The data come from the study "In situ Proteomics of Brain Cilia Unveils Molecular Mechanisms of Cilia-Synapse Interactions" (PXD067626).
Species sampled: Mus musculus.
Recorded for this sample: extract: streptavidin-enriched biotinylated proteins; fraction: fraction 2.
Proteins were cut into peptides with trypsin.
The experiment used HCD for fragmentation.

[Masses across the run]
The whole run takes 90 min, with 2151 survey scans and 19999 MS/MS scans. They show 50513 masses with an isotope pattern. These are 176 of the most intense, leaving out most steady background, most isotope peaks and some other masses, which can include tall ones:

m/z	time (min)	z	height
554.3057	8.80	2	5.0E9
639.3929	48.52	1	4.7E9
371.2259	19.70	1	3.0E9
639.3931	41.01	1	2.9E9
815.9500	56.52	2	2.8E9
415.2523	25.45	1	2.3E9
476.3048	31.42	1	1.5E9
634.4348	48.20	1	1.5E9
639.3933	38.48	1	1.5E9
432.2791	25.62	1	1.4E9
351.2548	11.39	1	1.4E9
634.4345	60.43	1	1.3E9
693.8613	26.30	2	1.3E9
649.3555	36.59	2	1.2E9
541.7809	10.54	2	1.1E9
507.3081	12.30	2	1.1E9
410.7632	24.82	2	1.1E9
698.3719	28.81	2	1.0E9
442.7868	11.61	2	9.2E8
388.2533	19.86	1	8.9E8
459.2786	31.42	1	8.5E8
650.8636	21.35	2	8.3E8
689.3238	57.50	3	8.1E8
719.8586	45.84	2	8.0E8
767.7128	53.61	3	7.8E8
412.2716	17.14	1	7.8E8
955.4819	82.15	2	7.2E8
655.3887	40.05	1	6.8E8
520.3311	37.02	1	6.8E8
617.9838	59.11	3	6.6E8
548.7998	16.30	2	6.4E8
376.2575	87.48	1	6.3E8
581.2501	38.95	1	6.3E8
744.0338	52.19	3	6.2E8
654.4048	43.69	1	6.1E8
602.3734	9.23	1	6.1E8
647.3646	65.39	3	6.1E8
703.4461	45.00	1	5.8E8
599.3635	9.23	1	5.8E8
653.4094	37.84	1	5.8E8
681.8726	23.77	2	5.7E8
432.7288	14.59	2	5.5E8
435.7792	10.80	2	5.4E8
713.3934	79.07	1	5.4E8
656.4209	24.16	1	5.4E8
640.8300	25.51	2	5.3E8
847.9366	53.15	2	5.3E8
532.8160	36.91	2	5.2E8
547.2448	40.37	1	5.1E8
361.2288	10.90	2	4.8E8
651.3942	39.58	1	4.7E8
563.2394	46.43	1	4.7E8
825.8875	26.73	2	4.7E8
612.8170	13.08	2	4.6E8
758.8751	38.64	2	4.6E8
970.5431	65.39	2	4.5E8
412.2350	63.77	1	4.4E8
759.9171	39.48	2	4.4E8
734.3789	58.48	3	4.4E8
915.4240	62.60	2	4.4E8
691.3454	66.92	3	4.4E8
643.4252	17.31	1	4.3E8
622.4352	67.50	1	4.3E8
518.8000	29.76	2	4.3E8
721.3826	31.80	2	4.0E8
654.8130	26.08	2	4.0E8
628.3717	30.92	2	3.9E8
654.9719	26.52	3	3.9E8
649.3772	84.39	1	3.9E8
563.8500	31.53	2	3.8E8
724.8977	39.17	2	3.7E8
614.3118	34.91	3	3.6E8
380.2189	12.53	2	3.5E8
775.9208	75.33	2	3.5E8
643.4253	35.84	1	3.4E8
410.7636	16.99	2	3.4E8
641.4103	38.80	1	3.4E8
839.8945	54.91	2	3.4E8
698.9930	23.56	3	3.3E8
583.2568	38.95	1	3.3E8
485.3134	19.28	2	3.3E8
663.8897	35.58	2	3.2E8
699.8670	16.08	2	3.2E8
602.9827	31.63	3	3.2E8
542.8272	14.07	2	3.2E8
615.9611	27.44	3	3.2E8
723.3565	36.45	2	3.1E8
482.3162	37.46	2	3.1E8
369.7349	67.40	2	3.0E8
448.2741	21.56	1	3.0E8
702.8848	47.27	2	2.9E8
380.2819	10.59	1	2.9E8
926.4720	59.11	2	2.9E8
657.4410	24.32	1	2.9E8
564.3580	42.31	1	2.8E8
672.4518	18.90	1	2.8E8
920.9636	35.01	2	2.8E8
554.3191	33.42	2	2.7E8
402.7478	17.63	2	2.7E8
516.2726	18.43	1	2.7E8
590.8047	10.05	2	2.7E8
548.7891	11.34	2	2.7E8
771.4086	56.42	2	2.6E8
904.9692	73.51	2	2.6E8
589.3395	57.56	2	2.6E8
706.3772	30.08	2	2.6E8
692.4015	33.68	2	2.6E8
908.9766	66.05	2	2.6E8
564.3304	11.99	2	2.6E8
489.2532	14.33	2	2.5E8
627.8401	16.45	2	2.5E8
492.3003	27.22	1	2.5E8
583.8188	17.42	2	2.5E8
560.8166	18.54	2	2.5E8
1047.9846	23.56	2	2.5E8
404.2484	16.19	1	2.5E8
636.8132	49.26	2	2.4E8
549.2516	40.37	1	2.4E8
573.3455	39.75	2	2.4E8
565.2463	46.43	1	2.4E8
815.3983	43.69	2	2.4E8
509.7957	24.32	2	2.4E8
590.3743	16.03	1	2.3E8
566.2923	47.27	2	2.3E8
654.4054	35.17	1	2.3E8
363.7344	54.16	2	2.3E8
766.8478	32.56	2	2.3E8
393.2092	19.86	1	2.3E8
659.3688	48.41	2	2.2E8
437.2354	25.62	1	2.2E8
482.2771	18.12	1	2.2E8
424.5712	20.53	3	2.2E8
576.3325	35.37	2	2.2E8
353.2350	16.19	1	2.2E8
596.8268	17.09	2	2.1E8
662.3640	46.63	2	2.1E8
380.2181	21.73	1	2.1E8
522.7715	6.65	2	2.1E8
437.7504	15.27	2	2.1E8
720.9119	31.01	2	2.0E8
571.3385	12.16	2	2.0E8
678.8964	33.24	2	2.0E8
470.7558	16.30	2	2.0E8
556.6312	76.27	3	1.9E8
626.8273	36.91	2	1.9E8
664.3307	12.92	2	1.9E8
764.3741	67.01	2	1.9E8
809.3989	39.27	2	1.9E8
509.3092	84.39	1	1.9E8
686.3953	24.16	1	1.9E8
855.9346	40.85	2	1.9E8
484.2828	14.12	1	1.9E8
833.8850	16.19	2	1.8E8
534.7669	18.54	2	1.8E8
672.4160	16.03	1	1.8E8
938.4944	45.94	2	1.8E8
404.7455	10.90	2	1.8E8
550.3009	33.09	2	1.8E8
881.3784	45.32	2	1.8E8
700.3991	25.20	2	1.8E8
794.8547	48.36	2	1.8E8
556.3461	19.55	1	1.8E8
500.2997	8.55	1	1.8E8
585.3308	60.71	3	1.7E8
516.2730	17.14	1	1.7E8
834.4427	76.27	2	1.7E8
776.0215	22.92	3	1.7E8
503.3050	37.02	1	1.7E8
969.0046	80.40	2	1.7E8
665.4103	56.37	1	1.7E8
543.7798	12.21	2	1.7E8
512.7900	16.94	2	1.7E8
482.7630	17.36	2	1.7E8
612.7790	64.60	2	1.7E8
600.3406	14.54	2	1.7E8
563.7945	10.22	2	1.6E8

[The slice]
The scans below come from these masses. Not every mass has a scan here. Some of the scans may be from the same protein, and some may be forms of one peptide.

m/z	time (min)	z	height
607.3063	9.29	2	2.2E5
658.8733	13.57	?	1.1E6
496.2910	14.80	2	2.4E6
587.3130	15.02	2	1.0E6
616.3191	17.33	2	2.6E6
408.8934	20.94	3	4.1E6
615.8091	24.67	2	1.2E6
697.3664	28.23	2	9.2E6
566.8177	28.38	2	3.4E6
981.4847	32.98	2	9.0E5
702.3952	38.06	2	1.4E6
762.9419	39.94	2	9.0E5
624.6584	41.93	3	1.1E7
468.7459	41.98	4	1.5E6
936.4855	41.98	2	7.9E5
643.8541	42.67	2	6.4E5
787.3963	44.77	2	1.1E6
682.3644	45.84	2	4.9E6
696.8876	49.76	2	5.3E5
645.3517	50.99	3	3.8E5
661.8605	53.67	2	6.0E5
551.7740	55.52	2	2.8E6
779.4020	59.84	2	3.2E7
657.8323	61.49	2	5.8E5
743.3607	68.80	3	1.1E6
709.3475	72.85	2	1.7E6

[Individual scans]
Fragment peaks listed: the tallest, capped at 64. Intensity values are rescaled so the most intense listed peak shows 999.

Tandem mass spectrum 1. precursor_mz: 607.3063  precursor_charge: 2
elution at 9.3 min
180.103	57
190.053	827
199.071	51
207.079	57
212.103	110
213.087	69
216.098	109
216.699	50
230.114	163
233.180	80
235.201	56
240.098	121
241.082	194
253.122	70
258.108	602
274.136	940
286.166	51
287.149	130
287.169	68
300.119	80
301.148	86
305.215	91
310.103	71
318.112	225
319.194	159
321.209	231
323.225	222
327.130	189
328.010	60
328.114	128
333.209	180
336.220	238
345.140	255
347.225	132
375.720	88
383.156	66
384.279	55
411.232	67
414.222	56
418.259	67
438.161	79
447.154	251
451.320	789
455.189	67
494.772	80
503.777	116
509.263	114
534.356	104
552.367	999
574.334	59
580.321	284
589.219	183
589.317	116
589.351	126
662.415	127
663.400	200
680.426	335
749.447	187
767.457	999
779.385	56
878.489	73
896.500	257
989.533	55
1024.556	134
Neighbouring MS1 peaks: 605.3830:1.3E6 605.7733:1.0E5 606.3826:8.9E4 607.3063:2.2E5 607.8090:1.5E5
Ion assignments:
| m/z | ion |
|---|---|
| 451.320 | y1 |
| 552.367 | y2 |
| 680.426 | y3 |
| 767.457 | y4 |
| 896.500 | y5 |
| 1024.556 | y6 |
| 190.053 | b1 |
| 318.112 | b2 |
| 447.154 | b3 |
| 534.356 | y2-H2O |
| 662.415 | y3-H2O |
| 663.400 | y3-NH3 |
| 749.447 | y4-H2O |
| 375.720 | y4-NH3²⁺ |
| 878.489 | y5-H2O |
| 503.777 | y6-H2O²⁺ |
| 383.156 | b3-CH4SO |
| 212.103 | QT-H2O internal |
| 216.098 | SQ internal |
| 230.114 | QT internal |
| 240.098 | QE-H2O internal |
| 258.108 | QE internal |
| 327.130 | QES-H2O internal |
| 345.140 | QES internal |
| 305.215 | tag ion |
Assignment: [Acetyl]-M[Oxidation]QESQTK[TMTpro] (0.99)
Source protein: Brefeldin A-inhibited guanine nucleotide-exchange protein 2 (Arfgef2, A2A5R2)

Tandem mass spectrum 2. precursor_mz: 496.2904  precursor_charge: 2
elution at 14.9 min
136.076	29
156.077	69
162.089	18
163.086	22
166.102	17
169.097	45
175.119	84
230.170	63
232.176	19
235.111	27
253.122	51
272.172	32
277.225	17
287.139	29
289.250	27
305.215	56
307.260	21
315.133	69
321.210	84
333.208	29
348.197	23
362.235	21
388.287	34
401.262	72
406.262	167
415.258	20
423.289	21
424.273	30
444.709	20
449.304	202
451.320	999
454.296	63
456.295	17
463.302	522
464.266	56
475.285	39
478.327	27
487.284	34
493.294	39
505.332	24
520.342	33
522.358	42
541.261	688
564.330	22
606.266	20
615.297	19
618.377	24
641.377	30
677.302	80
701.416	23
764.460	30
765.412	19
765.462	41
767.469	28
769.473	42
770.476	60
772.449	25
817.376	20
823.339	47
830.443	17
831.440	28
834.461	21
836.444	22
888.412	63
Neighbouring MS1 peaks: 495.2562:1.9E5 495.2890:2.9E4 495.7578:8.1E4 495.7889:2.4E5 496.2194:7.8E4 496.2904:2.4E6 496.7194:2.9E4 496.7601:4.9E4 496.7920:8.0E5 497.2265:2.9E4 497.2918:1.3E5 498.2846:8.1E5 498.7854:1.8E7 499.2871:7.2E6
Ion assignments: none
Assignment: unassigned

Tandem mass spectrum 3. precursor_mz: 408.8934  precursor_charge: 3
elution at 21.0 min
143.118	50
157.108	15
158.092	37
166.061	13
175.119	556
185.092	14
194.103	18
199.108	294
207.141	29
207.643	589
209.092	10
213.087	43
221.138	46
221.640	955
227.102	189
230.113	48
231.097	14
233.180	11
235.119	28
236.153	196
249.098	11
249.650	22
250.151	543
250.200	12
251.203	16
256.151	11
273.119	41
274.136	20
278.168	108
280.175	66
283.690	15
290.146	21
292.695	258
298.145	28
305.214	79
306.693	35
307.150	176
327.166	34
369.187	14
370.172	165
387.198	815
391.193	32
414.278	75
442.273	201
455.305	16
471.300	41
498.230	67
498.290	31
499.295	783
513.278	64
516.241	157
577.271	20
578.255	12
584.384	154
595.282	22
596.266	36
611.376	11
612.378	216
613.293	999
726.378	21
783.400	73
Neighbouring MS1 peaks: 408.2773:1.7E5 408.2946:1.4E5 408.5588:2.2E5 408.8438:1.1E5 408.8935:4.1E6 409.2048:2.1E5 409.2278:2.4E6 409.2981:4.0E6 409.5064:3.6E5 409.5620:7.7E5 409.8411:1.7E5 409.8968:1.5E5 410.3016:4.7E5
Ion assignments:
| m/z | ion |
|---|---|
| 175.119 | y1 |
| 290.146 | y2 |
| 387.198 | y3 |
| 194.103 | y3²⁺ |
| 516.241 | y4 |
| 613.293 | y5 |
| 307.150 | y5²⁺ |
| 726.378 | y6 |
| 783.400 | y7 |
| 442.273 | b1 |
| 221.640 | b1²⁺ |
| 499.295 | b2 |
| 250.151 | b2²⁺ |
| 612.378 | b3 |
| 306.693 | b3²⁺ |
| 157.108 | y1-H2O |
| 158.092 | y1-NH3 |
| 273.119 | y2-NH3 |
| 369.187 | y3-H2O |
| 370.172 | y3-NH3 |
| 498.230 | y4-H2O |
| 595.282 | y5-H2O |
| 596.266 | y5-NH3 |
| 298.145 | y5-H2O²⁺ |
| 414.278 | a1 |
| 471.300 | a2 |
| 584.384 | a3 |
| 185.092 | PD-CO internal |
| 199.108 | PE-CO internal |
| 209.092 | PE-H2O internal |
| 213.087 | PD internal |
| 227.102 | PE internal |
| 305.214 | tag ion |
Assignment: [TMTpro]-HGLPEPDR (0.99)
Source protein: Brefeldin A-inhibited guanine nucleotide-exchange protein 2 (Arfgef2, A2A5R2)

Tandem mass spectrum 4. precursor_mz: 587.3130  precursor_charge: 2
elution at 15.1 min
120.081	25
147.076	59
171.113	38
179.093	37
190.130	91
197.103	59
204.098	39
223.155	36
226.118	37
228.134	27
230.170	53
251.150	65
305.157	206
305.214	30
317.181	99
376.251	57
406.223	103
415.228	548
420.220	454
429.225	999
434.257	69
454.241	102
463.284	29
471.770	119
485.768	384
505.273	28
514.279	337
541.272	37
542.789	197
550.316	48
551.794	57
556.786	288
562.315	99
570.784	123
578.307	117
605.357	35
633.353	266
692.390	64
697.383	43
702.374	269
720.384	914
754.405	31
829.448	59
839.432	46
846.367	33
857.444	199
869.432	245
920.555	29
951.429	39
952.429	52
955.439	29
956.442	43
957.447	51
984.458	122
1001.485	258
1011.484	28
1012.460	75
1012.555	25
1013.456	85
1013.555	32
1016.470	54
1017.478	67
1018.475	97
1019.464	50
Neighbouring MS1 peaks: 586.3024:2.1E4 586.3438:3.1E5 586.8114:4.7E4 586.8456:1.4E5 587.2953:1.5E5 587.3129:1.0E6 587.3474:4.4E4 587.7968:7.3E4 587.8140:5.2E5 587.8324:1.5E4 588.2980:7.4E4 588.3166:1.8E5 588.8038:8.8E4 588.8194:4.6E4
Ion assignments:
| m/z | ion |
|---|---|
| 147.076 | y2 |
| 204.098 | y3 |
| 317.181 | y4 |
| 454.241 | y5 |
| 541.272 | y6 |
| 434.257 | b1 |
| 562.315 | b2 |
| 633.353 | b3 |
| 720.384 | b4 |
| 857.444 | b5 |
| 429.225 | b5²⁺ |
| 485.768 | b6²⁺ |
| 514.279 | b7²⁺ |
| 542.789 | b8²⁺ |
| 702.374 | b4-H2O |
| 839.432 | b5-H2O |
| 420.220 | b5-H2O²⁺ |
| 505.273 | b7-H2O²⁺ |
| 605.357 | a3 |
| 692.390 | a4 |
| 829.448 | a5 |
| 578.307 | p-H2O²⁺ |
| 171.113 | LG internal |
| 223.155 | HL-CO internal |
| 228.134 | LGG internal |
| 251.150 | HL internal |
| 305.214 | tag ion |
Assignment: [TMTpro]-EQASHLGGA (0.99)
Source protein: Beta-synuclein (Sncb, Q91ZZ3)

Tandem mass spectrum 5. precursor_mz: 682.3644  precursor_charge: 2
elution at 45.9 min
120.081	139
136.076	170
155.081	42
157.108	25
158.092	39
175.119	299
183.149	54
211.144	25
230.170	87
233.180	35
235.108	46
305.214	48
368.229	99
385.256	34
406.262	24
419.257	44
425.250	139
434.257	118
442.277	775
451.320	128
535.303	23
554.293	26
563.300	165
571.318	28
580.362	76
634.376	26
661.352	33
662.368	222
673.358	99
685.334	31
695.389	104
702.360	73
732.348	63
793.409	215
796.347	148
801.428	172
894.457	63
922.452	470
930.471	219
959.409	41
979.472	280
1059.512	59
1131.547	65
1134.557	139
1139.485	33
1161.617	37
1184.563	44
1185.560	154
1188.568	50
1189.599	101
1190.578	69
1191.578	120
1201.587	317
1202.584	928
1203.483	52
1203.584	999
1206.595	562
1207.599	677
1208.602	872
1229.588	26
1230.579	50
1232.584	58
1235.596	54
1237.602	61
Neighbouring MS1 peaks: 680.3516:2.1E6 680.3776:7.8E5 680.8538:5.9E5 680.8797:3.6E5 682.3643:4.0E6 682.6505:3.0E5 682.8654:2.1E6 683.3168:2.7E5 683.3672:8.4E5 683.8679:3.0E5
Ion assignments:
| m/z | ion |
|---|---|
| 175.119 | y1 |
| 385.256 | y3 |
| 442.277 | y4 |
| 571.318 | y5 |
| 702.360 | y6 |
| 801.428 | y7 |
| 930.471 | y8 |
| 434.257 | b1 |
| 563.300 | b2 |
| 662.368 | b3 |
| 793.409 | b4 |
| 922.452 | b5 |
| 979.472 | b6 |
| 1189.599 | b8 |
| 157.108 | y1-H2O |
| 158.092 | y1-NH3 |
| 368.229 | y3-NH3 |
| 425.250 | y4-NH3 |
| 554.293 | y5-NH3 |
| 685.334 | y6-NH3 |
| 406.262 | a1 |
| 535.303 | a2 |
| 634.376 | a3 |
| 894.457 | a5 |
| 1161.617 | a8 |
| 673.358 | p-H2O²⁺ |
| 305.214 | tag ion |
Assignment: [TMTpro]-EEVMEGPLR (0.99)
Source protein: Intercellular adhesion molecule 5 (Icam5, Q60625)

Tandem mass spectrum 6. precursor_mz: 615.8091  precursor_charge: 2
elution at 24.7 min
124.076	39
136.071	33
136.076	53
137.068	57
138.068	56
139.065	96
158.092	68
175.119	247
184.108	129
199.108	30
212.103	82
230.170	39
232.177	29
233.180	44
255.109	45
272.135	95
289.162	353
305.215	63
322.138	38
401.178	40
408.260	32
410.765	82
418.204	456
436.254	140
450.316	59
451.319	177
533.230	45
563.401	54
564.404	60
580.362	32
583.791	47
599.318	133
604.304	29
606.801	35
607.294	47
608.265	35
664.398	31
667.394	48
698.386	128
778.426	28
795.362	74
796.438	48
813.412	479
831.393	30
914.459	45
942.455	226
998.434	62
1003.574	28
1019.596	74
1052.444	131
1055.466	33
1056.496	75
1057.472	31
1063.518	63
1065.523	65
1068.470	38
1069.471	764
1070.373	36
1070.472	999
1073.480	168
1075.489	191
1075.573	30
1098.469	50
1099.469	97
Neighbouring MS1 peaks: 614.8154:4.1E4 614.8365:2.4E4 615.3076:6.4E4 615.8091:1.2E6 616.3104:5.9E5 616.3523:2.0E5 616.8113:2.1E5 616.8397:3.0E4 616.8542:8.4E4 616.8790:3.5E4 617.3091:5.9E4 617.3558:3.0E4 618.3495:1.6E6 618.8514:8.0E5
Ion assignments:
| m/z | ion |
|---|---|
| 175.119 | y1 |
| 289.162 | y2 |
| 418.204 | y3 |
| 533.230 | y4 |
| 795.362 | y6 |
| 436.254 | b1 |
| 599.318 | b2 |
| 698.386 | b3 |
| 813.412 | b4 |
| 942.455 | b5 |
| 1056.496 | b6 |
| 158.092 | y1-NH3 |
| 272.135 | y2-NH3 |
| 401.178 | y3-NH3 |
| 408.260 | a1 |
| 914.459 | a5 |
| 606.801 | p-H2O²⁺ |
| 607.294 | p-NH3²⁺ |
| 136.076 | imm Y |
| 305.215 | tag ion |
Assignment: [TMTpro]-MYVDENR (0.99)
Source protein: Brefeldin A-inhibited guanine nucleotide-exchange protein 2 (Arfgef2, A2A5R2)

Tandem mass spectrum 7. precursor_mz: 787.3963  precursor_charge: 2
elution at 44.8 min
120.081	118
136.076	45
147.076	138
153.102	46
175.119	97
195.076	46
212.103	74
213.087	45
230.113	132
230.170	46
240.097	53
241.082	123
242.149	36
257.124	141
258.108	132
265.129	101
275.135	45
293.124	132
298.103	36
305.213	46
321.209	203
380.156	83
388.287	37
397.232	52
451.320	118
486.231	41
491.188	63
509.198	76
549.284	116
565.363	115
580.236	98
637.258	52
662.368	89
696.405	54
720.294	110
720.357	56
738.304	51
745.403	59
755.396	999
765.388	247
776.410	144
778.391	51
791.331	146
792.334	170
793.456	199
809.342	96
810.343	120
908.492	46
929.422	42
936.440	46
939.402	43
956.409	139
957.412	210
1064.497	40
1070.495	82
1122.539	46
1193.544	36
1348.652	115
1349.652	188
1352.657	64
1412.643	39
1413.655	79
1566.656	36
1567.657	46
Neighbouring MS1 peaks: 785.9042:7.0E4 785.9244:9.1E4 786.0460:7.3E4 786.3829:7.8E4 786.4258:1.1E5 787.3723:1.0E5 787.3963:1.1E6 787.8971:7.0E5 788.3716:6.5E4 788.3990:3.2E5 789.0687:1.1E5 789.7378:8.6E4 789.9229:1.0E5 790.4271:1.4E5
Ion assignments:
| m/z | ion |
|---|---|
| 175.119 | y1 |
| 765.388 | y6 |
| 1122.539 | y9 |
| 745.403 | b4-CH4SO |
| 755.396 | p-CH4SO²⁺ |
| 778.391 | p-H2O²⁺ |
| 136.076 | imm Y |
| 305.213 | tag ion |
Assignment: [TMTpro]-M[Oxidation]LEDGYEQLR (0.90)
Source protein: Ubiquitin-protein ligase E3B (Ube3b, Q9ES34)

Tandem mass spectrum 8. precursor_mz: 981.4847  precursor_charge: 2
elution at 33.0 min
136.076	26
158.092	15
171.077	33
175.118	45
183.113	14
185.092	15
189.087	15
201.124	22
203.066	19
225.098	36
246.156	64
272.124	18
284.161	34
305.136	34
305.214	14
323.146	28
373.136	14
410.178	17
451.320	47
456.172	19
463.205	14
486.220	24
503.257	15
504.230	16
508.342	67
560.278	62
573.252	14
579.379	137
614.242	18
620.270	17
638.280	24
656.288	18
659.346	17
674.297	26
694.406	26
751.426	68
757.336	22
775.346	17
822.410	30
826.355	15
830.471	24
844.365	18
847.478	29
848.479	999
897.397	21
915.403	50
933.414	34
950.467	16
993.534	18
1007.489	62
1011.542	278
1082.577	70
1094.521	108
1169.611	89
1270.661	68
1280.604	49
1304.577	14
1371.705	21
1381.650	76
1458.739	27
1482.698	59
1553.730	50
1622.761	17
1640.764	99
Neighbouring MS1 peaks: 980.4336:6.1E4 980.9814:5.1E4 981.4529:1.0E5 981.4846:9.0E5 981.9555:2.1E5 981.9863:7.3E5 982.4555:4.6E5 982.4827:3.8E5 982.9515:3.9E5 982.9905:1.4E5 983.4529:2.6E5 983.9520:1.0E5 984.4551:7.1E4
Ion assignments:
| m/z | ion |
|---|---|
| 451.320 | y1 |
| 508.342 | y2 |
| 579.379 | y3 |
| 694.406 | y4 |
| 751.426 | y5 |
| 848.479 | y6 |
| 1011.542 | y7 |
| 1082.577 | y8 |
| 1169.611 | y9 |
| 1270.661 | y10 |
| 1371.705 | y11 |
| 1458.739 | y12 |
| 189.087 | b2 |
| 504.230 | b5 |
| 830.471 | y6-H2O |
| 993.534 | y7-H2O |
| 171.077 | b2-H2O |
| 284.161 | b3-H2O |
| 486.220 | b5-H2O |
| 573.252 | b6-H2O |
| 674.297 | b7-H2O |
| 775.346 | b8-H2O |
| 933.414 | b10-H2O |
| 183.113 | SL-H2O internal |
| 201.124 | SL internal |
| 203.066 | SD internal |
| 136.076 | imm Y |
| 305.214 | tag ion |
Assignment: TSLSDSTTSAYPGDAGK[TMTpro] (0.99)
Source protein: Rab3 GTPase-activating protein catalytic subunit (Rab3gap1, Q80UJ7)

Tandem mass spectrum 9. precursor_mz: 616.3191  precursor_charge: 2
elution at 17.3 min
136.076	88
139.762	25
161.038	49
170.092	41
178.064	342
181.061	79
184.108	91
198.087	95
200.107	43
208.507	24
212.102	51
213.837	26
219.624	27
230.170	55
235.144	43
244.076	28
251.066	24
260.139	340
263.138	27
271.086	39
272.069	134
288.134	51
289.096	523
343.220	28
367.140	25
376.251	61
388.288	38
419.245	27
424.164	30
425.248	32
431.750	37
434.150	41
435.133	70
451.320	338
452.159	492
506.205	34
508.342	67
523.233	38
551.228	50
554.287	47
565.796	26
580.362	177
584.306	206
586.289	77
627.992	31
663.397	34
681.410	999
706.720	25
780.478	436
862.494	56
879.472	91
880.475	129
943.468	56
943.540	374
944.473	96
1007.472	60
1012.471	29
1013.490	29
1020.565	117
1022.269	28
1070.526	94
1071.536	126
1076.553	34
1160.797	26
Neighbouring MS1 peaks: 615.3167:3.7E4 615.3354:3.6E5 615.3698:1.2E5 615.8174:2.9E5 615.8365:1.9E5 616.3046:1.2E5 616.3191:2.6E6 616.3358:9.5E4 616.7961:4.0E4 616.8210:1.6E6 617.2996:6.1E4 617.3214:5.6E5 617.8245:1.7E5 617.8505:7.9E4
Ion assignments:
| m/z | ion |
|---|---|
| 451.320 | y1 |
| 580.362 | y2 |
| 681.410 | y3 |
| 780.478 | y4 |
| 943.540 | y5 |
| 289.096 | b2 |
| 452.159 | b3 |
| 551.228 | b4 |
| 663.397 | y3-H2O |
| 271.086 | b2-H2O |
| 272.069 | b2-NH3 |
| 434.150 | b3-H2O |
| 435.133 | b3-NH3 |
| 424.164 | a3 |
| 523.233 | a4 |
| 235.144 | YV-CO internal |
| 263.138 | YV internal |
| 136.076 | imm Y |
Assignment: C[Carbamidomethyl]QYVTEK[TMTpro] (0.99)
Source protein: Fructose-bisphosphate aldolase C (Aldoc, P05063) (or a close relative)

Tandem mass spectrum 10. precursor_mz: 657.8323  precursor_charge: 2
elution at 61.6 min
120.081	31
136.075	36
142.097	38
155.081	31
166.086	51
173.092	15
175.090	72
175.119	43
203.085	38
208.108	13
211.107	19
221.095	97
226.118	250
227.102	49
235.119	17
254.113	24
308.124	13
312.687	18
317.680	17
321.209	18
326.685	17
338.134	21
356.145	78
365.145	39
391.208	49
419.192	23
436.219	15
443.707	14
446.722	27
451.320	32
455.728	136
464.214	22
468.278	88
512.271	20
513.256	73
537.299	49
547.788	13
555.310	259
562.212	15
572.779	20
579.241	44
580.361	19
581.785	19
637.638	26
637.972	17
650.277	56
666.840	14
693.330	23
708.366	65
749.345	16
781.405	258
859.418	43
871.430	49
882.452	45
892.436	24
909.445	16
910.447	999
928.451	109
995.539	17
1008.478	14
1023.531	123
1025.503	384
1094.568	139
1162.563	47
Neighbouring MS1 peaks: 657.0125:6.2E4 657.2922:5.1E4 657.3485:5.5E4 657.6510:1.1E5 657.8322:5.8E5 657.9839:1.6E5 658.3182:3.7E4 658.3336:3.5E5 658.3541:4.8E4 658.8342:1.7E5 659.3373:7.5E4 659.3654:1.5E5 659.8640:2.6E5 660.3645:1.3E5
Ion assignments:
| m/z | ion |
|---|---|
| 221.095 | y2 |
| 468.278 | b1 |
| 555.310 | b2 |
| 781.405 | b4 |
| 910.447 | b5 |
| 1023.531 | b6 |
| 1094.568 | b7 |
| 203.085 | y2-H2O |
| 537.299 | b2-H2O |
| 892.436 | b5-H2O |
| 882.452 | a5 |
| 995.539 | a6 |
| 227.102 | PE internal |
| 338.134 | PEE-H2O internal |
| 356.145 | PEE internal |
| 136.075 | imm Y |
Assignment: [TMTpro]-YSPEEIAMA (0.99)
Source protein: Fructose-bisphosphate aldolase C (Aldoc, P05063)

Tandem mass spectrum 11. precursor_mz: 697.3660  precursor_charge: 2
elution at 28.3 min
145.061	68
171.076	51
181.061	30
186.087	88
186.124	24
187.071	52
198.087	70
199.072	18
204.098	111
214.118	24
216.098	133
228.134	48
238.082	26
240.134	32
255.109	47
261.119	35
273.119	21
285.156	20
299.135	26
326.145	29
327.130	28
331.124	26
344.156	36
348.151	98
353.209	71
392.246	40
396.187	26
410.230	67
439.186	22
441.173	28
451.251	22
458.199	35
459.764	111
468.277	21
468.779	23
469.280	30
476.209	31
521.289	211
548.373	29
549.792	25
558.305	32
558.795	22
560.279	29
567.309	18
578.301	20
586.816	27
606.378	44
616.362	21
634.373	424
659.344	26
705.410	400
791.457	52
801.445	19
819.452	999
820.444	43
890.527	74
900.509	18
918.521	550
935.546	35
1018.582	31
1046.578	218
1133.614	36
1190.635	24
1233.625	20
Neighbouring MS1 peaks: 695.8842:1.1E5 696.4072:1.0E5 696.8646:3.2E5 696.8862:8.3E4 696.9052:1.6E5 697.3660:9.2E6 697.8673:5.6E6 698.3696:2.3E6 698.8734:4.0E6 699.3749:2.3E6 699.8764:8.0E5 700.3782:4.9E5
Ion assignments:
| m/z | ion |
|---|---|
| 204.098 | y2 |
| 261.119 | y3 |
| 348.151 | y4 |
| 476.209 | y5 |
| 392.246 | b1 |
| 521.289 | b2 |
| 634.373 | b3 |
| 705.410 | b4 |
| 819.452 | b5 |
| 918.521 | b6 |
| 1046.578 | b7 |
| 1133.614 | b8 |
| 1190.635 | b9 |
| 186.087 | y2-H2O |
| 187.071 | y2-NH3 |
| 331.124 | y4-NH3 |
| 458.199 | y5-H2O |
| 616.362 | b3-H2O |
| 801.445 | b5-H2O |
| 900.509 | b6-H2O |
| 606.378 | a3 |
| 791.457 | a5 |
| 890.527 | a6 |
| 1018.582 | a7 |
| 145.061 | SG internal |
| 186.124 | NV-CO internal |
| 198.087 | QS-H2O internal |
| 214.118 | NV internal |
| 216.098 | QS internal |
| 228.134 | VQ internal |
| 255.109 | QSG-H2O internal |
| 273.119 | QSG internal |
| 285.156 | ANV internal |
| 344.156 | QSGA internal |
Assignment: [TMTpro]-SEIANVQSGAN (0.99)
Source protein: Reticulon-4 (Rtn4, Q99P72)

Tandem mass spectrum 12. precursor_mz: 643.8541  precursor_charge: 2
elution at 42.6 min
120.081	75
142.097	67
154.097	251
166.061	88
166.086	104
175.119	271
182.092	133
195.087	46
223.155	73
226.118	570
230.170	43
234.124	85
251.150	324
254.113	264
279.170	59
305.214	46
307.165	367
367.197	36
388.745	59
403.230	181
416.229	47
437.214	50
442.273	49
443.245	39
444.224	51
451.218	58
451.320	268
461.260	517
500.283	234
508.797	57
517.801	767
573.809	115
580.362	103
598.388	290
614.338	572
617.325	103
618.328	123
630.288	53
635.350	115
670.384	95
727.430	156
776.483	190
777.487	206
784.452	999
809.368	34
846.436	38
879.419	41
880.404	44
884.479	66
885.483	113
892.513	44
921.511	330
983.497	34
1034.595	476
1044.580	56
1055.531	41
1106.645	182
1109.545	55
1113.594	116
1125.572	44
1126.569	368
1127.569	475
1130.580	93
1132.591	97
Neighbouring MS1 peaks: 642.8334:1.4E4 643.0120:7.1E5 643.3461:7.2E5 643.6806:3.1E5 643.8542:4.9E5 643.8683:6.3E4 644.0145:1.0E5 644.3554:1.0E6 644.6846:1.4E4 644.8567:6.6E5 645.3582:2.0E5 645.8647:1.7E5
Ion assignments:
| m/z | ion |
|---|---|
| 175.119 | y1 |
| 403.230 | y3 |
| 617.325 | y5 |
| 442.273 | b1 |
| 670.384 | b3 |
| 884.479 | b5 |
| 305.214 | tag ion |
Assignment: [TMTpro]-HLDVDLDR (0.90)
Source protein: Brefeldin A-inhibited guanine nucleotide-exchange protein 2 (Arfgef2, A2A5R2)

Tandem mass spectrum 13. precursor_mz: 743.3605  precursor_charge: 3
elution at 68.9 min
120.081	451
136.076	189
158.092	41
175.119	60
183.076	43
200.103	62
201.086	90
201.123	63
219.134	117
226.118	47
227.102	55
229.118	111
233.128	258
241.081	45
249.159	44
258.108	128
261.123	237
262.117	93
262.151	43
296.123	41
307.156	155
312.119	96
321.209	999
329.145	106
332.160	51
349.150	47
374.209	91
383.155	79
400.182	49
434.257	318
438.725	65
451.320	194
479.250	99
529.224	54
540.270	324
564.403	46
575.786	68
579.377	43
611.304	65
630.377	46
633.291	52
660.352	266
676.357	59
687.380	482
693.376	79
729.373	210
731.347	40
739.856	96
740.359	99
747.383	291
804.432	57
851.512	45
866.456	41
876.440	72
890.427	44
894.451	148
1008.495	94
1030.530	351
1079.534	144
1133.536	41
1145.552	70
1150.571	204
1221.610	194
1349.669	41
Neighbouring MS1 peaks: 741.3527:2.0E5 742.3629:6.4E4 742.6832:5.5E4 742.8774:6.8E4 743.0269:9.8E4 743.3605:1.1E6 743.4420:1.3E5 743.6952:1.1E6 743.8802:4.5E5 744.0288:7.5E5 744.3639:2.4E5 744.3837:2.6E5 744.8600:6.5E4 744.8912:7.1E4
Ion assignments:
| m/z | ion |
|---|---|
| 219.134 | y2 |
| 479.250 | y4 |
| 434.257 | b1 |
| 660.352 | b3 |
| 747.383 | b4 |
| 894.451 | b5 |
| 1008.495 | b6 |
| 1079.534 | b7 |
| 1150.571 | b8 |
| 1221.610 | b9 |
| 1349.669 | b10 |
| 201.123 | y2-H2O |
| 729.373 | b4-H2O |
| 876.440 | b5-H2O |
| 1133.536 | b8-NH3 |
| 866.456 | a5 |
| 329.145 | AQE internal |
| 332.160 | APY internal |
| 349.150 | SFN internal |
| 374.209 | PYI internal |
| 400.182 | AAQE internal |
| 120.081 | imm F |
| 136.076 | imm Y |
Assignment: [TMTpro]-EPESFNAAAQEAEAPYIS (0.99)
Source protein: Reticulon-4 (Rtn4, Q99P72)

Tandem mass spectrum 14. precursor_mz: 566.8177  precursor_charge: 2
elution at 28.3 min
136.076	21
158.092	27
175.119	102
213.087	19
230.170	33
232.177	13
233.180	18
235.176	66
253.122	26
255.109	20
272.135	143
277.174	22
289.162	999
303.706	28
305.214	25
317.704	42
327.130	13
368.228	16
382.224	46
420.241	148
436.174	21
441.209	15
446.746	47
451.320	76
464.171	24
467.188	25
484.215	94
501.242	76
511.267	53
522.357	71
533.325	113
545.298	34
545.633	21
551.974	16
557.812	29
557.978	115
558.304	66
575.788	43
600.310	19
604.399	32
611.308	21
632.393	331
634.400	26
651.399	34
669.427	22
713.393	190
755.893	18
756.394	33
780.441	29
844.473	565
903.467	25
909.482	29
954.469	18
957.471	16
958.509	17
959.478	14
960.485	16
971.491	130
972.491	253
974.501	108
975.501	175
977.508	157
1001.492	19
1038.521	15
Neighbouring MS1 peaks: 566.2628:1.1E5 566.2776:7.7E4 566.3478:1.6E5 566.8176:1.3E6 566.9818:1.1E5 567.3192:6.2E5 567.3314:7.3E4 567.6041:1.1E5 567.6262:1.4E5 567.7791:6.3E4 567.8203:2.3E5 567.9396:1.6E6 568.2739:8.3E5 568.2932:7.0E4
Ion assignments:
| m/z | ion |
|---|---|
| 175.119 | y1 |
| 289.162 | y2 |
| 501.242 | y4 |
| 600.310 | y5 |
| 713.393 | y6 |
| 420.241 | b1 |
| 533.325 | b2 |
| 632.393 | b3 |
| 844.473 | b5 |
| 958.509 | b6 |
| 158.092 | y1-NH3 |
| 272.135 | y2-NH3 |
| 484.215 | y4-NH3 |
| 604.399 | a3 |
| 557.812 | p-H2O²⁺ |
| 558.304 | p-NH3²⁺ |
| 213.087 | PD internal |
| 327.130 | PDN internal |
| 305.214 | tag ion |
Assignment: [TMTpro]-DLVPDNR (0.95)
Source protein: RNA transcription, translation and transport factor protein (RTRAF, Q9CQE8)

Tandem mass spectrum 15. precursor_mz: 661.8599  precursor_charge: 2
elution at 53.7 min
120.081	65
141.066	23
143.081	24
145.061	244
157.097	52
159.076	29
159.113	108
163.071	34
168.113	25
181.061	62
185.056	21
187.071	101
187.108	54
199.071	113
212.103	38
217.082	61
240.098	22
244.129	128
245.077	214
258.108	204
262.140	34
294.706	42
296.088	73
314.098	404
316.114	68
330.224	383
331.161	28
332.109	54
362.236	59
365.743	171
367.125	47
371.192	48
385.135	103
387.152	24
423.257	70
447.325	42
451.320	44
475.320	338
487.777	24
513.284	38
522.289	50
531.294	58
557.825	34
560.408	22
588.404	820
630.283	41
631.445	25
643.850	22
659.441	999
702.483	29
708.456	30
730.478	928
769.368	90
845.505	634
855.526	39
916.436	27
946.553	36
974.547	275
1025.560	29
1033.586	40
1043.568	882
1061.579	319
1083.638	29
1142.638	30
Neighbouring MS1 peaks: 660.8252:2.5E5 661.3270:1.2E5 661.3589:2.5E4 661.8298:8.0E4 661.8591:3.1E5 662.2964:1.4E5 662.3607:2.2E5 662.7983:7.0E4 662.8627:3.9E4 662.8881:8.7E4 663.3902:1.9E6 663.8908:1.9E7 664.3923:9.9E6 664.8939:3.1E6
Ion assignments:
| m/z | ion |
|---|---|
| 163.071 | y2 |
| 262.140 | y3 |
| 362.236 | b1 |
| 475.320 | b2 |
| 588.404 | b3 |
| 659.441 | b4 |
| 730.478 | b5 |
| 845.505 | b6 |
| 974.547 | b7 |
| 1061.579 | b8 |
| 145.061 | y2-H2O |
| 244.129 | y3-H2O |
| 331.161 | y4-H2O |
| 1043.568 | b8-H2O |
| 1142.638 | b9-H2O |
| 447.325 | a2 |
| 560.408 | a3 |
| 631.445 | a4 |
| 702.483 | a5 |
| 946.553 | a7 |
| 1033.586 | a8 |
| 143.081 | AA internal |
| 157.097 | VG internal |
| 159.076 | AD-CO internal |
| 159.113 | SV-CO internal |
| 187.071 | AD internal |
| 187.108 | SV internal |
| 199.071 | ES-H2O internal |
| 217.082 | ES internal |
| 245.077 | DE internal |
| 258.108 | AAD internal |
| 314.098 | DES-H2O internal |
| 316.114 | ADE internal |
| 332.109 | DES internal |
| 371.192 | LAAD internal |
| 387.152 | AADE internal |
Assignment: [TMTpro]-GILAADESVGS (0.99)
Source protein: Fructose-bisphosphate aldolase C (Aldoc, P05063)

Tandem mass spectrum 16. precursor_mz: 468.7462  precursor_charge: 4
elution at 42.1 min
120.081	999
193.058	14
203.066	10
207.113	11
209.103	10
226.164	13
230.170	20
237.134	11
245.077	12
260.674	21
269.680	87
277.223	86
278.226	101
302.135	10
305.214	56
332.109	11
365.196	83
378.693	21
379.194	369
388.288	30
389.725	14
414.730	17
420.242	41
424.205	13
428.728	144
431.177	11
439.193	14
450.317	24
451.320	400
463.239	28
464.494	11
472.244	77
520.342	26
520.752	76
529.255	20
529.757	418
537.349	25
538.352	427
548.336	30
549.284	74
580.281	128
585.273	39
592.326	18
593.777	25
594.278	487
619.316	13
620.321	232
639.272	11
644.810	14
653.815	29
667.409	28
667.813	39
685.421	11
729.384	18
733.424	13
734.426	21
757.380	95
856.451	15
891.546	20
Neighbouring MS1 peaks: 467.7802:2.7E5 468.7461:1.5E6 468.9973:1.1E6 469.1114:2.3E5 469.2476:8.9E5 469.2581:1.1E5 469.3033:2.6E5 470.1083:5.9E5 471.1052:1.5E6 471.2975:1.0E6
Ion assignments:
| m/z | ion |
|---|---|
| 451.320 | y1 |
| 226.164 | y1²⁺ |
| 538.352 | y2 |
| 269.680 | y2²⁺ |
| 685.421 | y3 |
| 420.242 | b1 |
| 549.284 | b2 |
| 620.321 | b3 |
| 757.380 | b4 |
| 379.194 | b4²⁺ |
| 856.451 | b5 |
| 428.728 | b5²⁺ |
| 472.244 | b6²⁺ |
| 529.757 | b7²⁺ |
| 594.278 | b8²⁺ |
| 667.813 | b9²⁺ |
| 520.342 | y2-H2O |
| 260.674 | y2-H2O²⁺ |
| 667.409 | y3-H2O |
| 463.239 | b6-H2O²⁺ |
| 520.752 | b7-H2O²⁺ |
| 585.273 | b8-H2O²⁺ |
| 592.326 | a3 |
| 729.384 | a4 |
| 464.494 | p-NH3⁴⁺ |
| 203.066 | SD internal |
| 209.103 | AH internal |
| 237.134 | HV internal |
| 245.077 | DE internal |
| 302.135 | VSD internal |
| 332.109 | SDE internal |
| 431.177 | VSDE internal |
| 439.193 | HVSD internal |
| 120.081 | imm F |
| 305.214 | tag ion |
Assignment: [TMTpro]-DEAHVSDEFSK[TMTpro] (0.99)
Source protein: Reticulon-4 (Rtn4, Q99P72)

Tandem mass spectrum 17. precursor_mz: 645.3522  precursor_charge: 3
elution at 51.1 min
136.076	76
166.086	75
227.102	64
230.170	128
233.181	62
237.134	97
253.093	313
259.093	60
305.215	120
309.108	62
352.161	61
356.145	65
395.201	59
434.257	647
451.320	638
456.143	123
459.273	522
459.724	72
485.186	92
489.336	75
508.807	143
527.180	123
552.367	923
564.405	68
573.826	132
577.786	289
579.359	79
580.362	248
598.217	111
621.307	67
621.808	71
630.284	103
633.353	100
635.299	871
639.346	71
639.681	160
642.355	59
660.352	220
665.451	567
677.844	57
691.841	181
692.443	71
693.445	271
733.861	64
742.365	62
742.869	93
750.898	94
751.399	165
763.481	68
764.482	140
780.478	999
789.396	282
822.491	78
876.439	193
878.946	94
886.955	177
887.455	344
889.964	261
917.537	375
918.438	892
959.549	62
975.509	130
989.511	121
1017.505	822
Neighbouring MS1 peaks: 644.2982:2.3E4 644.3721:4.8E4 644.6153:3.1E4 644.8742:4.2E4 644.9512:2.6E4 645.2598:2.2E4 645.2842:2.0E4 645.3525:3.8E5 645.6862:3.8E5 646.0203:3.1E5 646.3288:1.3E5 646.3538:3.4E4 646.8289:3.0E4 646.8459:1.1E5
Ion assignments:
| m/z | ion |
|---|---|
| 451.320 | y1 |
| 552.367 | y2 |
| 665.451 | y3 |
| 780.478 | y4 |
| 917.537 | y5 |
| 459.273 | y5²⁺ |
| 508.807 | y6²⁺ |
| 750.898 | y10²⁺ |
| 434.257 | b1 |
| 660.352 | b3 |
| 789.396 | b4 |
| 918.438 | b5 |
| 1017.505 | b6 |
| 577.786 | b7²⁺ |
| 635.299 | b8²⁺ |
| 691.841 | b9²⁺ |
| 742.365 | b10²⁺ |
| 989.511 | a6 |
| 639.346 | p-H2O³⁺ |
| 639.681 | p-NH3³⁺ |
| 227.102 | PE internal |
| 237.134 | VH internal |
| 253.093 | HD internal |
| 259.093 | EE internal |
| 352.161 | VHD internal |
| 356.145 | PEE internal |
| 485.186 | PEEE internal |
| 305.215 | tag ion |
| 742.869 | b10²⁺ isotope |
| 751.399 | y10²⁺ isotope |
Assignment: [TMTpro]-EPEEEVHDLTK[TMTpro] (0.99)
Source protein: Fermitin family homolog 3 (Fermt3, Q8K1B8)

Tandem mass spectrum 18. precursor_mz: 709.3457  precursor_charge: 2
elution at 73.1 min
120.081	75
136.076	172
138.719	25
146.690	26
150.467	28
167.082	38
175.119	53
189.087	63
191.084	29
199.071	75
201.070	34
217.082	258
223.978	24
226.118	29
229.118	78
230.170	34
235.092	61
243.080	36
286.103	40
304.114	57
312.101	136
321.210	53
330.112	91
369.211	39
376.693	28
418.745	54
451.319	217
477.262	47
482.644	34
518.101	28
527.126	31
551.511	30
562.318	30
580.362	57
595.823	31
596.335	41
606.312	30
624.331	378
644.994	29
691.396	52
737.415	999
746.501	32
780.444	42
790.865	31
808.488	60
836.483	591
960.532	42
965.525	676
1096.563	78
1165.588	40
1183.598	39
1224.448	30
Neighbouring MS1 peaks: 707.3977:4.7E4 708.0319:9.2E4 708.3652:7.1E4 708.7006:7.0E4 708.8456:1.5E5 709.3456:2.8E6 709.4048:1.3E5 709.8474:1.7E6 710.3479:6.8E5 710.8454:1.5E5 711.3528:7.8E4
Ion assignments:
| m/z | ion |
|---|---|
| 235.092 | y2 |
| 477.262 | b2 |
| 624.331 | b3 |
| 737.415 | b4 |
| 836.483 | b5 |
| 965.525 | b6 |
| 1096.563 | b7 |
| 1183.598 | b8 |
| 217.082 | y2-H2O |
| 304.114 | y3-H2O |
| 1165.588 | b8-H2O |
| 596.335 | a3 |
| 808.488 | a5 |
| 229.118 | VE internal |
| 120.081 | imm F |
Assignment: [TMTpro]-DGFLVEMSES (0.99)
Source protein: Active breakpoint cluster region-related protein (Abr, Q5SSL4)

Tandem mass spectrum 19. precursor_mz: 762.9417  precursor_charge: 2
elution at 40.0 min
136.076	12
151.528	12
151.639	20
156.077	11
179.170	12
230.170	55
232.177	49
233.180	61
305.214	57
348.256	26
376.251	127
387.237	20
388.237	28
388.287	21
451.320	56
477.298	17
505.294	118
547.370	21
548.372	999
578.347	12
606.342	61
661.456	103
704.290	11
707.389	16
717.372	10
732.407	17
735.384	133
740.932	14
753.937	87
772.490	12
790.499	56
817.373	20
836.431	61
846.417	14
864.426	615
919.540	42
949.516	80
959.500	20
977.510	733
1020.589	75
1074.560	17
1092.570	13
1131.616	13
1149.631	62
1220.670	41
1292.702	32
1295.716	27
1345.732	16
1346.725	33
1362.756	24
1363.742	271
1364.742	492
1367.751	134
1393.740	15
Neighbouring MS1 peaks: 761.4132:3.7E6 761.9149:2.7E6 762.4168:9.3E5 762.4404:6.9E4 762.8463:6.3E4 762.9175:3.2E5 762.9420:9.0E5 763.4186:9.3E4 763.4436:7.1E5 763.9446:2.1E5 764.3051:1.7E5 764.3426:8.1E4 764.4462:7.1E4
Ion assignments:
| m/z | ion |
|---|---|
| 451.320 | y1 |
| 548.372 | y2 |
| 661.456 | y3 |
| 790.499 | y4 |
| 919.540 | y5 |
| 1020.589 | y6 |
| 1149.631 | y7 |
| 376.251 | b1 |
| 505.294 | b2 |
| 606.342 | b3 |
| 735.384 | b4 |
| 864.426 | b5 |
| 977.510 | b6 |
| 1074.560 | b7 |
| 772.490 | y4-H2O |
| 387.237 | y4-NH3²⁺ |
| 1131.616 | y7-H2O |
| 717.372 | b4-H2O |
| 846.417 | b5-H2O |
| 959.500 | b6-H2O |
| 348.256 | a1 |
| 477.298 | a2 |
| 578.347 | a3 |
| 707.389 | a4 |
| 836.431 | a5 |
| 949.516 | a6 |
| 753.937 | p-H2O²⁺ |
| 305.214 | tag ion |
Assignment: [TMTpro]-AETEEIPK[TMTpro] (0.99)
Source protein: Rho-associated protein kinase 1 (Rock1, P70335)

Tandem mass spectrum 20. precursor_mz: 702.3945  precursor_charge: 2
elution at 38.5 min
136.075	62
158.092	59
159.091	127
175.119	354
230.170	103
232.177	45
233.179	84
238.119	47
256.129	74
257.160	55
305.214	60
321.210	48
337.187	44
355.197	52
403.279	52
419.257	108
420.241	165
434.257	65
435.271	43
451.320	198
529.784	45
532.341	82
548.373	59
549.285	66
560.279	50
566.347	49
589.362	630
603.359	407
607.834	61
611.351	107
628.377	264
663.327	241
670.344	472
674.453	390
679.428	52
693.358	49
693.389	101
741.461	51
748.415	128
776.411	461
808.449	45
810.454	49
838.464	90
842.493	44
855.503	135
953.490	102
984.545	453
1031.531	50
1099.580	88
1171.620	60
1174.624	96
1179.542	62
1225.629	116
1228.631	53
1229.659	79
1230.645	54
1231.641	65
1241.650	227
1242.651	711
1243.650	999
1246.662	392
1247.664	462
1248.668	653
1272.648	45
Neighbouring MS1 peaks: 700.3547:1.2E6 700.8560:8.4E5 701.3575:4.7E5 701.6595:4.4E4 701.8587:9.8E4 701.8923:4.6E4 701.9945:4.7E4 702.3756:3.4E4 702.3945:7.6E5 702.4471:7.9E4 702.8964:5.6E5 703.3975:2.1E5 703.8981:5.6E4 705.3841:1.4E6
Ion assignments:
| m/z | ion |
|---|---|
| 175.119 | y1 |
| 628.377 | y6 |
| 741.461 | y7 |
| 855.503 | y8 |
| 984.545 | y9 |
| 420.241 | b1 |
| 549.285 | b2 |
| 663.327 | b3 |
| 776.411 | b4 |
| 1031.531 | b7 |
| 1229.659 | b9 |
| 158.092 | y1-NH3 |
| 257.160 | y2-NH3 |
| 611.351 | y6-NH3 |
| 748.415 | a4 |
| 693.389 | p-H2O²⁺ |
| 238.119 | PGT-H2O internal |
| 256.129 | PGT internal |
| 355.197 | PGTV internal |
| 305.214 | tag ion |
Assignment: [TMTpro]-DENIPGTVVR (0.99)
Source protein: Probable phospholipid-transporting ATPase IIB (Atp9b, P98195)

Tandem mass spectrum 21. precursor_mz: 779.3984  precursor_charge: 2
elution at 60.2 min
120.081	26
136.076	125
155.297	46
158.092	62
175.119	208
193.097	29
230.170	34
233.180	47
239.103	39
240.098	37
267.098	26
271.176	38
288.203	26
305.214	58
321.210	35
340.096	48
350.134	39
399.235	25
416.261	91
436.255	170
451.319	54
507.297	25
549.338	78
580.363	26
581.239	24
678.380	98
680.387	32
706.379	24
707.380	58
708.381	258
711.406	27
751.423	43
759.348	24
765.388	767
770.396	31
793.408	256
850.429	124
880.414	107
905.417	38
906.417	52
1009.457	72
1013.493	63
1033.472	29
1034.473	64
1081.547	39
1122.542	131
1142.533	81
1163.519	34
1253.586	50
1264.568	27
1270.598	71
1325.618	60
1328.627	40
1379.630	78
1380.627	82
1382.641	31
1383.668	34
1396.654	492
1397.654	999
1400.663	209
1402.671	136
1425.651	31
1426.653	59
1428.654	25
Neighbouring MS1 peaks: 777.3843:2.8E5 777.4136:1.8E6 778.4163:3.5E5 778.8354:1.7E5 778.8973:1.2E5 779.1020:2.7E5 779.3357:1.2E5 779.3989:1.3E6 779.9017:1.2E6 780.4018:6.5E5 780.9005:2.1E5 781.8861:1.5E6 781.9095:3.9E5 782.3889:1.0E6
Against scan 7, this peptide measures about 16.00 Da lighter. Shared peaks include scan 7's y1, y6 and y9.
Ion assignments:
| m/z | ion |
|---|---|
| 175.119 | y1 |
| 288.203 | y2 |
| 416.261 | y3 |
| 765.388 | y6 |
| 880.414 | y7 |
| 1009.457 | y8 |
| 1122.542 | y9 |
| 436.255 | b1 |
| 549.338 | b2 |
| 678.380 | b3 |
| 793.408 | b4 |
| 850.429 | b5 |
| 1013.493 | b6 |
| 1142.533 | b7 |
| 1270.598 | b8 |
| 1383.668 | b9 |
| 158.092 | y1-NH3 |
| 271.176 | y2-NH3 |
| 399.235 | y3-NH3 |
| 770.396 | p-H2O²⁺ |
| 350.134 | GYE internal |
| 136.076 | imm Y |
| 305.214 | tag ion |
Assignment: [TMTpro]-MLEDGYEQLR (0.99)
Source protein: Ubiquitin-protein ligase E3B (Ube3b, Q9ES34)

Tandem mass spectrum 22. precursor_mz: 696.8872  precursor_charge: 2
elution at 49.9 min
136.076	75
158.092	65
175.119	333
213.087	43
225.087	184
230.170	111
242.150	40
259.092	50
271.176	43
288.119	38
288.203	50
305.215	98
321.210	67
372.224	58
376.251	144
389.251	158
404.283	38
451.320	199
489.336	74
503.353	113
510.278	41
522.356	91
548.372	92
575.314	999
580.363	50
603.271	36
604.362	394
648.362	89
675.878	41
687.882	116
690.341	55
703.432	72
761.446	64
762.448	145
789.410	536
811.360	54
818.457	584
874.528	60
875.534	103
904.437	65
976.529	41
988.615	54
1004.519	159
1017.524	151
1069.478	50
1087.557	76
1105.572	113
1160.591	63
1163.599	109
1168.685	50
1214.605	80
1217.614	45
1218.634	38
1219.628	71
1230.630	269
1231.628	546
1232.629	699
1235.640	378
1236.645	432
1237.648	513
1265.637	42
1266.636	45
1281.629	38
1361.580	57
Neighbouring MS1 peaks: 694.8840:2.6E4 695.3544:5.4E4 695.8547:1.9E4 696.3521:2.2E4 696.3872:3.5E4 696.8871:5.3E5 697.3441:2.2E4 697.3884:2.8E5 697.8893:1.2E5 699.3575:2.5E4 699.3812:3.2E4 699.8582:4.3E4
Ion assignments:
| m/z | ion |
|---|---|
| 175.119 | y1 |
| 288.203 | y2 |
| 389.251 | y3 |
| 575.314 | y5 |
| 690.341 | y6 |
| 789.410 | y7 |
| 904.437 | y8 |
| 1017.524 | y9 |
| 376.251 | b1 |
| 489.336 | b2 |
| 604.362 | b3 |
| 703.432 | b4 |
| 818.457 | b5 |
| 1004.519 | b7 |
| 1105.572 | b8 |
| 158.092 | y1-NH3 |
| 271.176 | y2-NH3 |
| 372.224 | y3-NH3 |
| 1087.557 | b8-H2O |
| 976.529 | a7 |
| 687.882 | p-H2O²⁺ |
| 288.119 | GET internal |
| 305.215 | tag ion |
Assignment: [TMTpro]-ALDVDGETLR (0.99)
Source protein: Intercellular adhesion molecule 5 (Icam5, Q60625)

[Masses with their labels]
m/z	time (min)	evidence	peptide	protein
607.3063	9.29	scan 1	[Acetyl]-M[Oxidation]QESQTK[TMTpro]	Arfgef2
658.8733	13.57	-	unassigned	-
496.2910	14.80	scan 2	unassigned	-
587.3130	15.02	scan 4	[TMTpro]-EQASHLGGA	Sncb
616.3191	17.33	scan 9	C[Carbamidomethyl]QYVTEK[TMTpro]	Aldoc (or a close relative)
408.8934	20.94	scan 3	[TMTpro]-HGLPEPDR	Arfgef2
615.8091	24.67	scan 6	[TMTpro]-MYVDENR	Arfgef2
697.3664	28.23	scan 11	[TMTpro]-SEIANVQSGAN	Rtn4
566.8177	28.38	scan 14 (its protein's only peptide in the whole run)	[TMTpro]-DLVPDNR	RTRAF (rests on one peptide)
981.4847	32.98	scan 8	TSLSDSTTSAYPGDAGK[TMTpro]	Rab3gap1
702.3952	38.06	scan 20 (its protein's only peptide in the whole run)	[TMTpro]-DENIPGTVVR	Atp9b (rests on one peptide)
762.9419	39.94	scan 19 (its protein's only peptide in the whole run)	[TMTpro]-AETEEIPK[TMTpro]	Rock1 (rests on one peptide)
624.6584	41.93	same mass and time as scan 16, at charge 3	[TMTpro]-DEAHVSDEFSK[TMTpro]	Rtn4
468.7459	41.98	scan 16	[TMTpro]-DEAHVSDEFSK[TMTpro]	Rtn4
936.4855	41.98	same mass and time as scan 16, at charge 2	[TMTpro]-DEAHVSDEFSK[TMTpro]	Rtn4
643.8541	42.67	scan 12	[TMTpro]-HLDVDLDR	Arfgef2
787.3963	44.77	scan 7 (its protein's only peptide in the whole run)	[TMTpro]-M[Oxidation]LEDGYEQLR	Ube3b (rests on one peptide)
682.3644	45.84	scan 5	[TMTpro]-EEVMEGPLR	Icam5
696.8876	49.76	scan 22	[TMTpro]-ALDVDGETLR	Icam5
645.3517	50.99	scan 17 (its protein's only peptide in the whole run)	[TMTpro]-EPEEEVHDLTK[TMTpro]	Fermt3 (rests on one peptide)
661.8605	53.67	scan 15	[TMTpro]-GILAADESVGS	Aldoc
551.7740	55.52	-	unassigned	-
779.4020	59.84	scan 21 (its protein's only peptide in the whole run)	[TMTpro]-MLEDGYEQLR	Ube3b (rests on one peptide)
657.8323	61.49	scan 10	[TMTpro]-YSPEEIAMA	Aldoc
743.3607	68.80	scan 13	[TMTpro]-EPESFNAAAQEAEAPYIS	Rtn4
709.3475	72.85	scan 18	[TMTpro]-DGFLVEMSES	Abr

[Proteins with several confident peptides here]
- Scans 1, 3, 6 and 12: 4 peptides of Brefeldin A-inhibited guanine nucleotide-exchange protein 2 (Arfgef2, A2A5R2). These scans cover residues 1-7, 315-322, 1509-1516 and 1676-1682 of its 1792 residues.
- Scans 5 and 22: 2 peptides of Intercellular adhesion molecule 5 (Icam5, Q60625). These scans cover residues 386-395 and 532-540 of its 917 residues.
- Scans 9, 10 and 15: 3 peptides of Fructose-bisphosphate aldolase C (Aldoc, P05063). These scans cover residues 29-39, 202-208 and 244-252 of its 363 residues. 1 of the peptides could also come from a close relative.
- Scans 11, 13 and 16: 3 peptides of Reticulon-4 (Rtn4, Q99P72). These scans cover residues 657-674, 870-880 and 900-910 of its 1162 residues.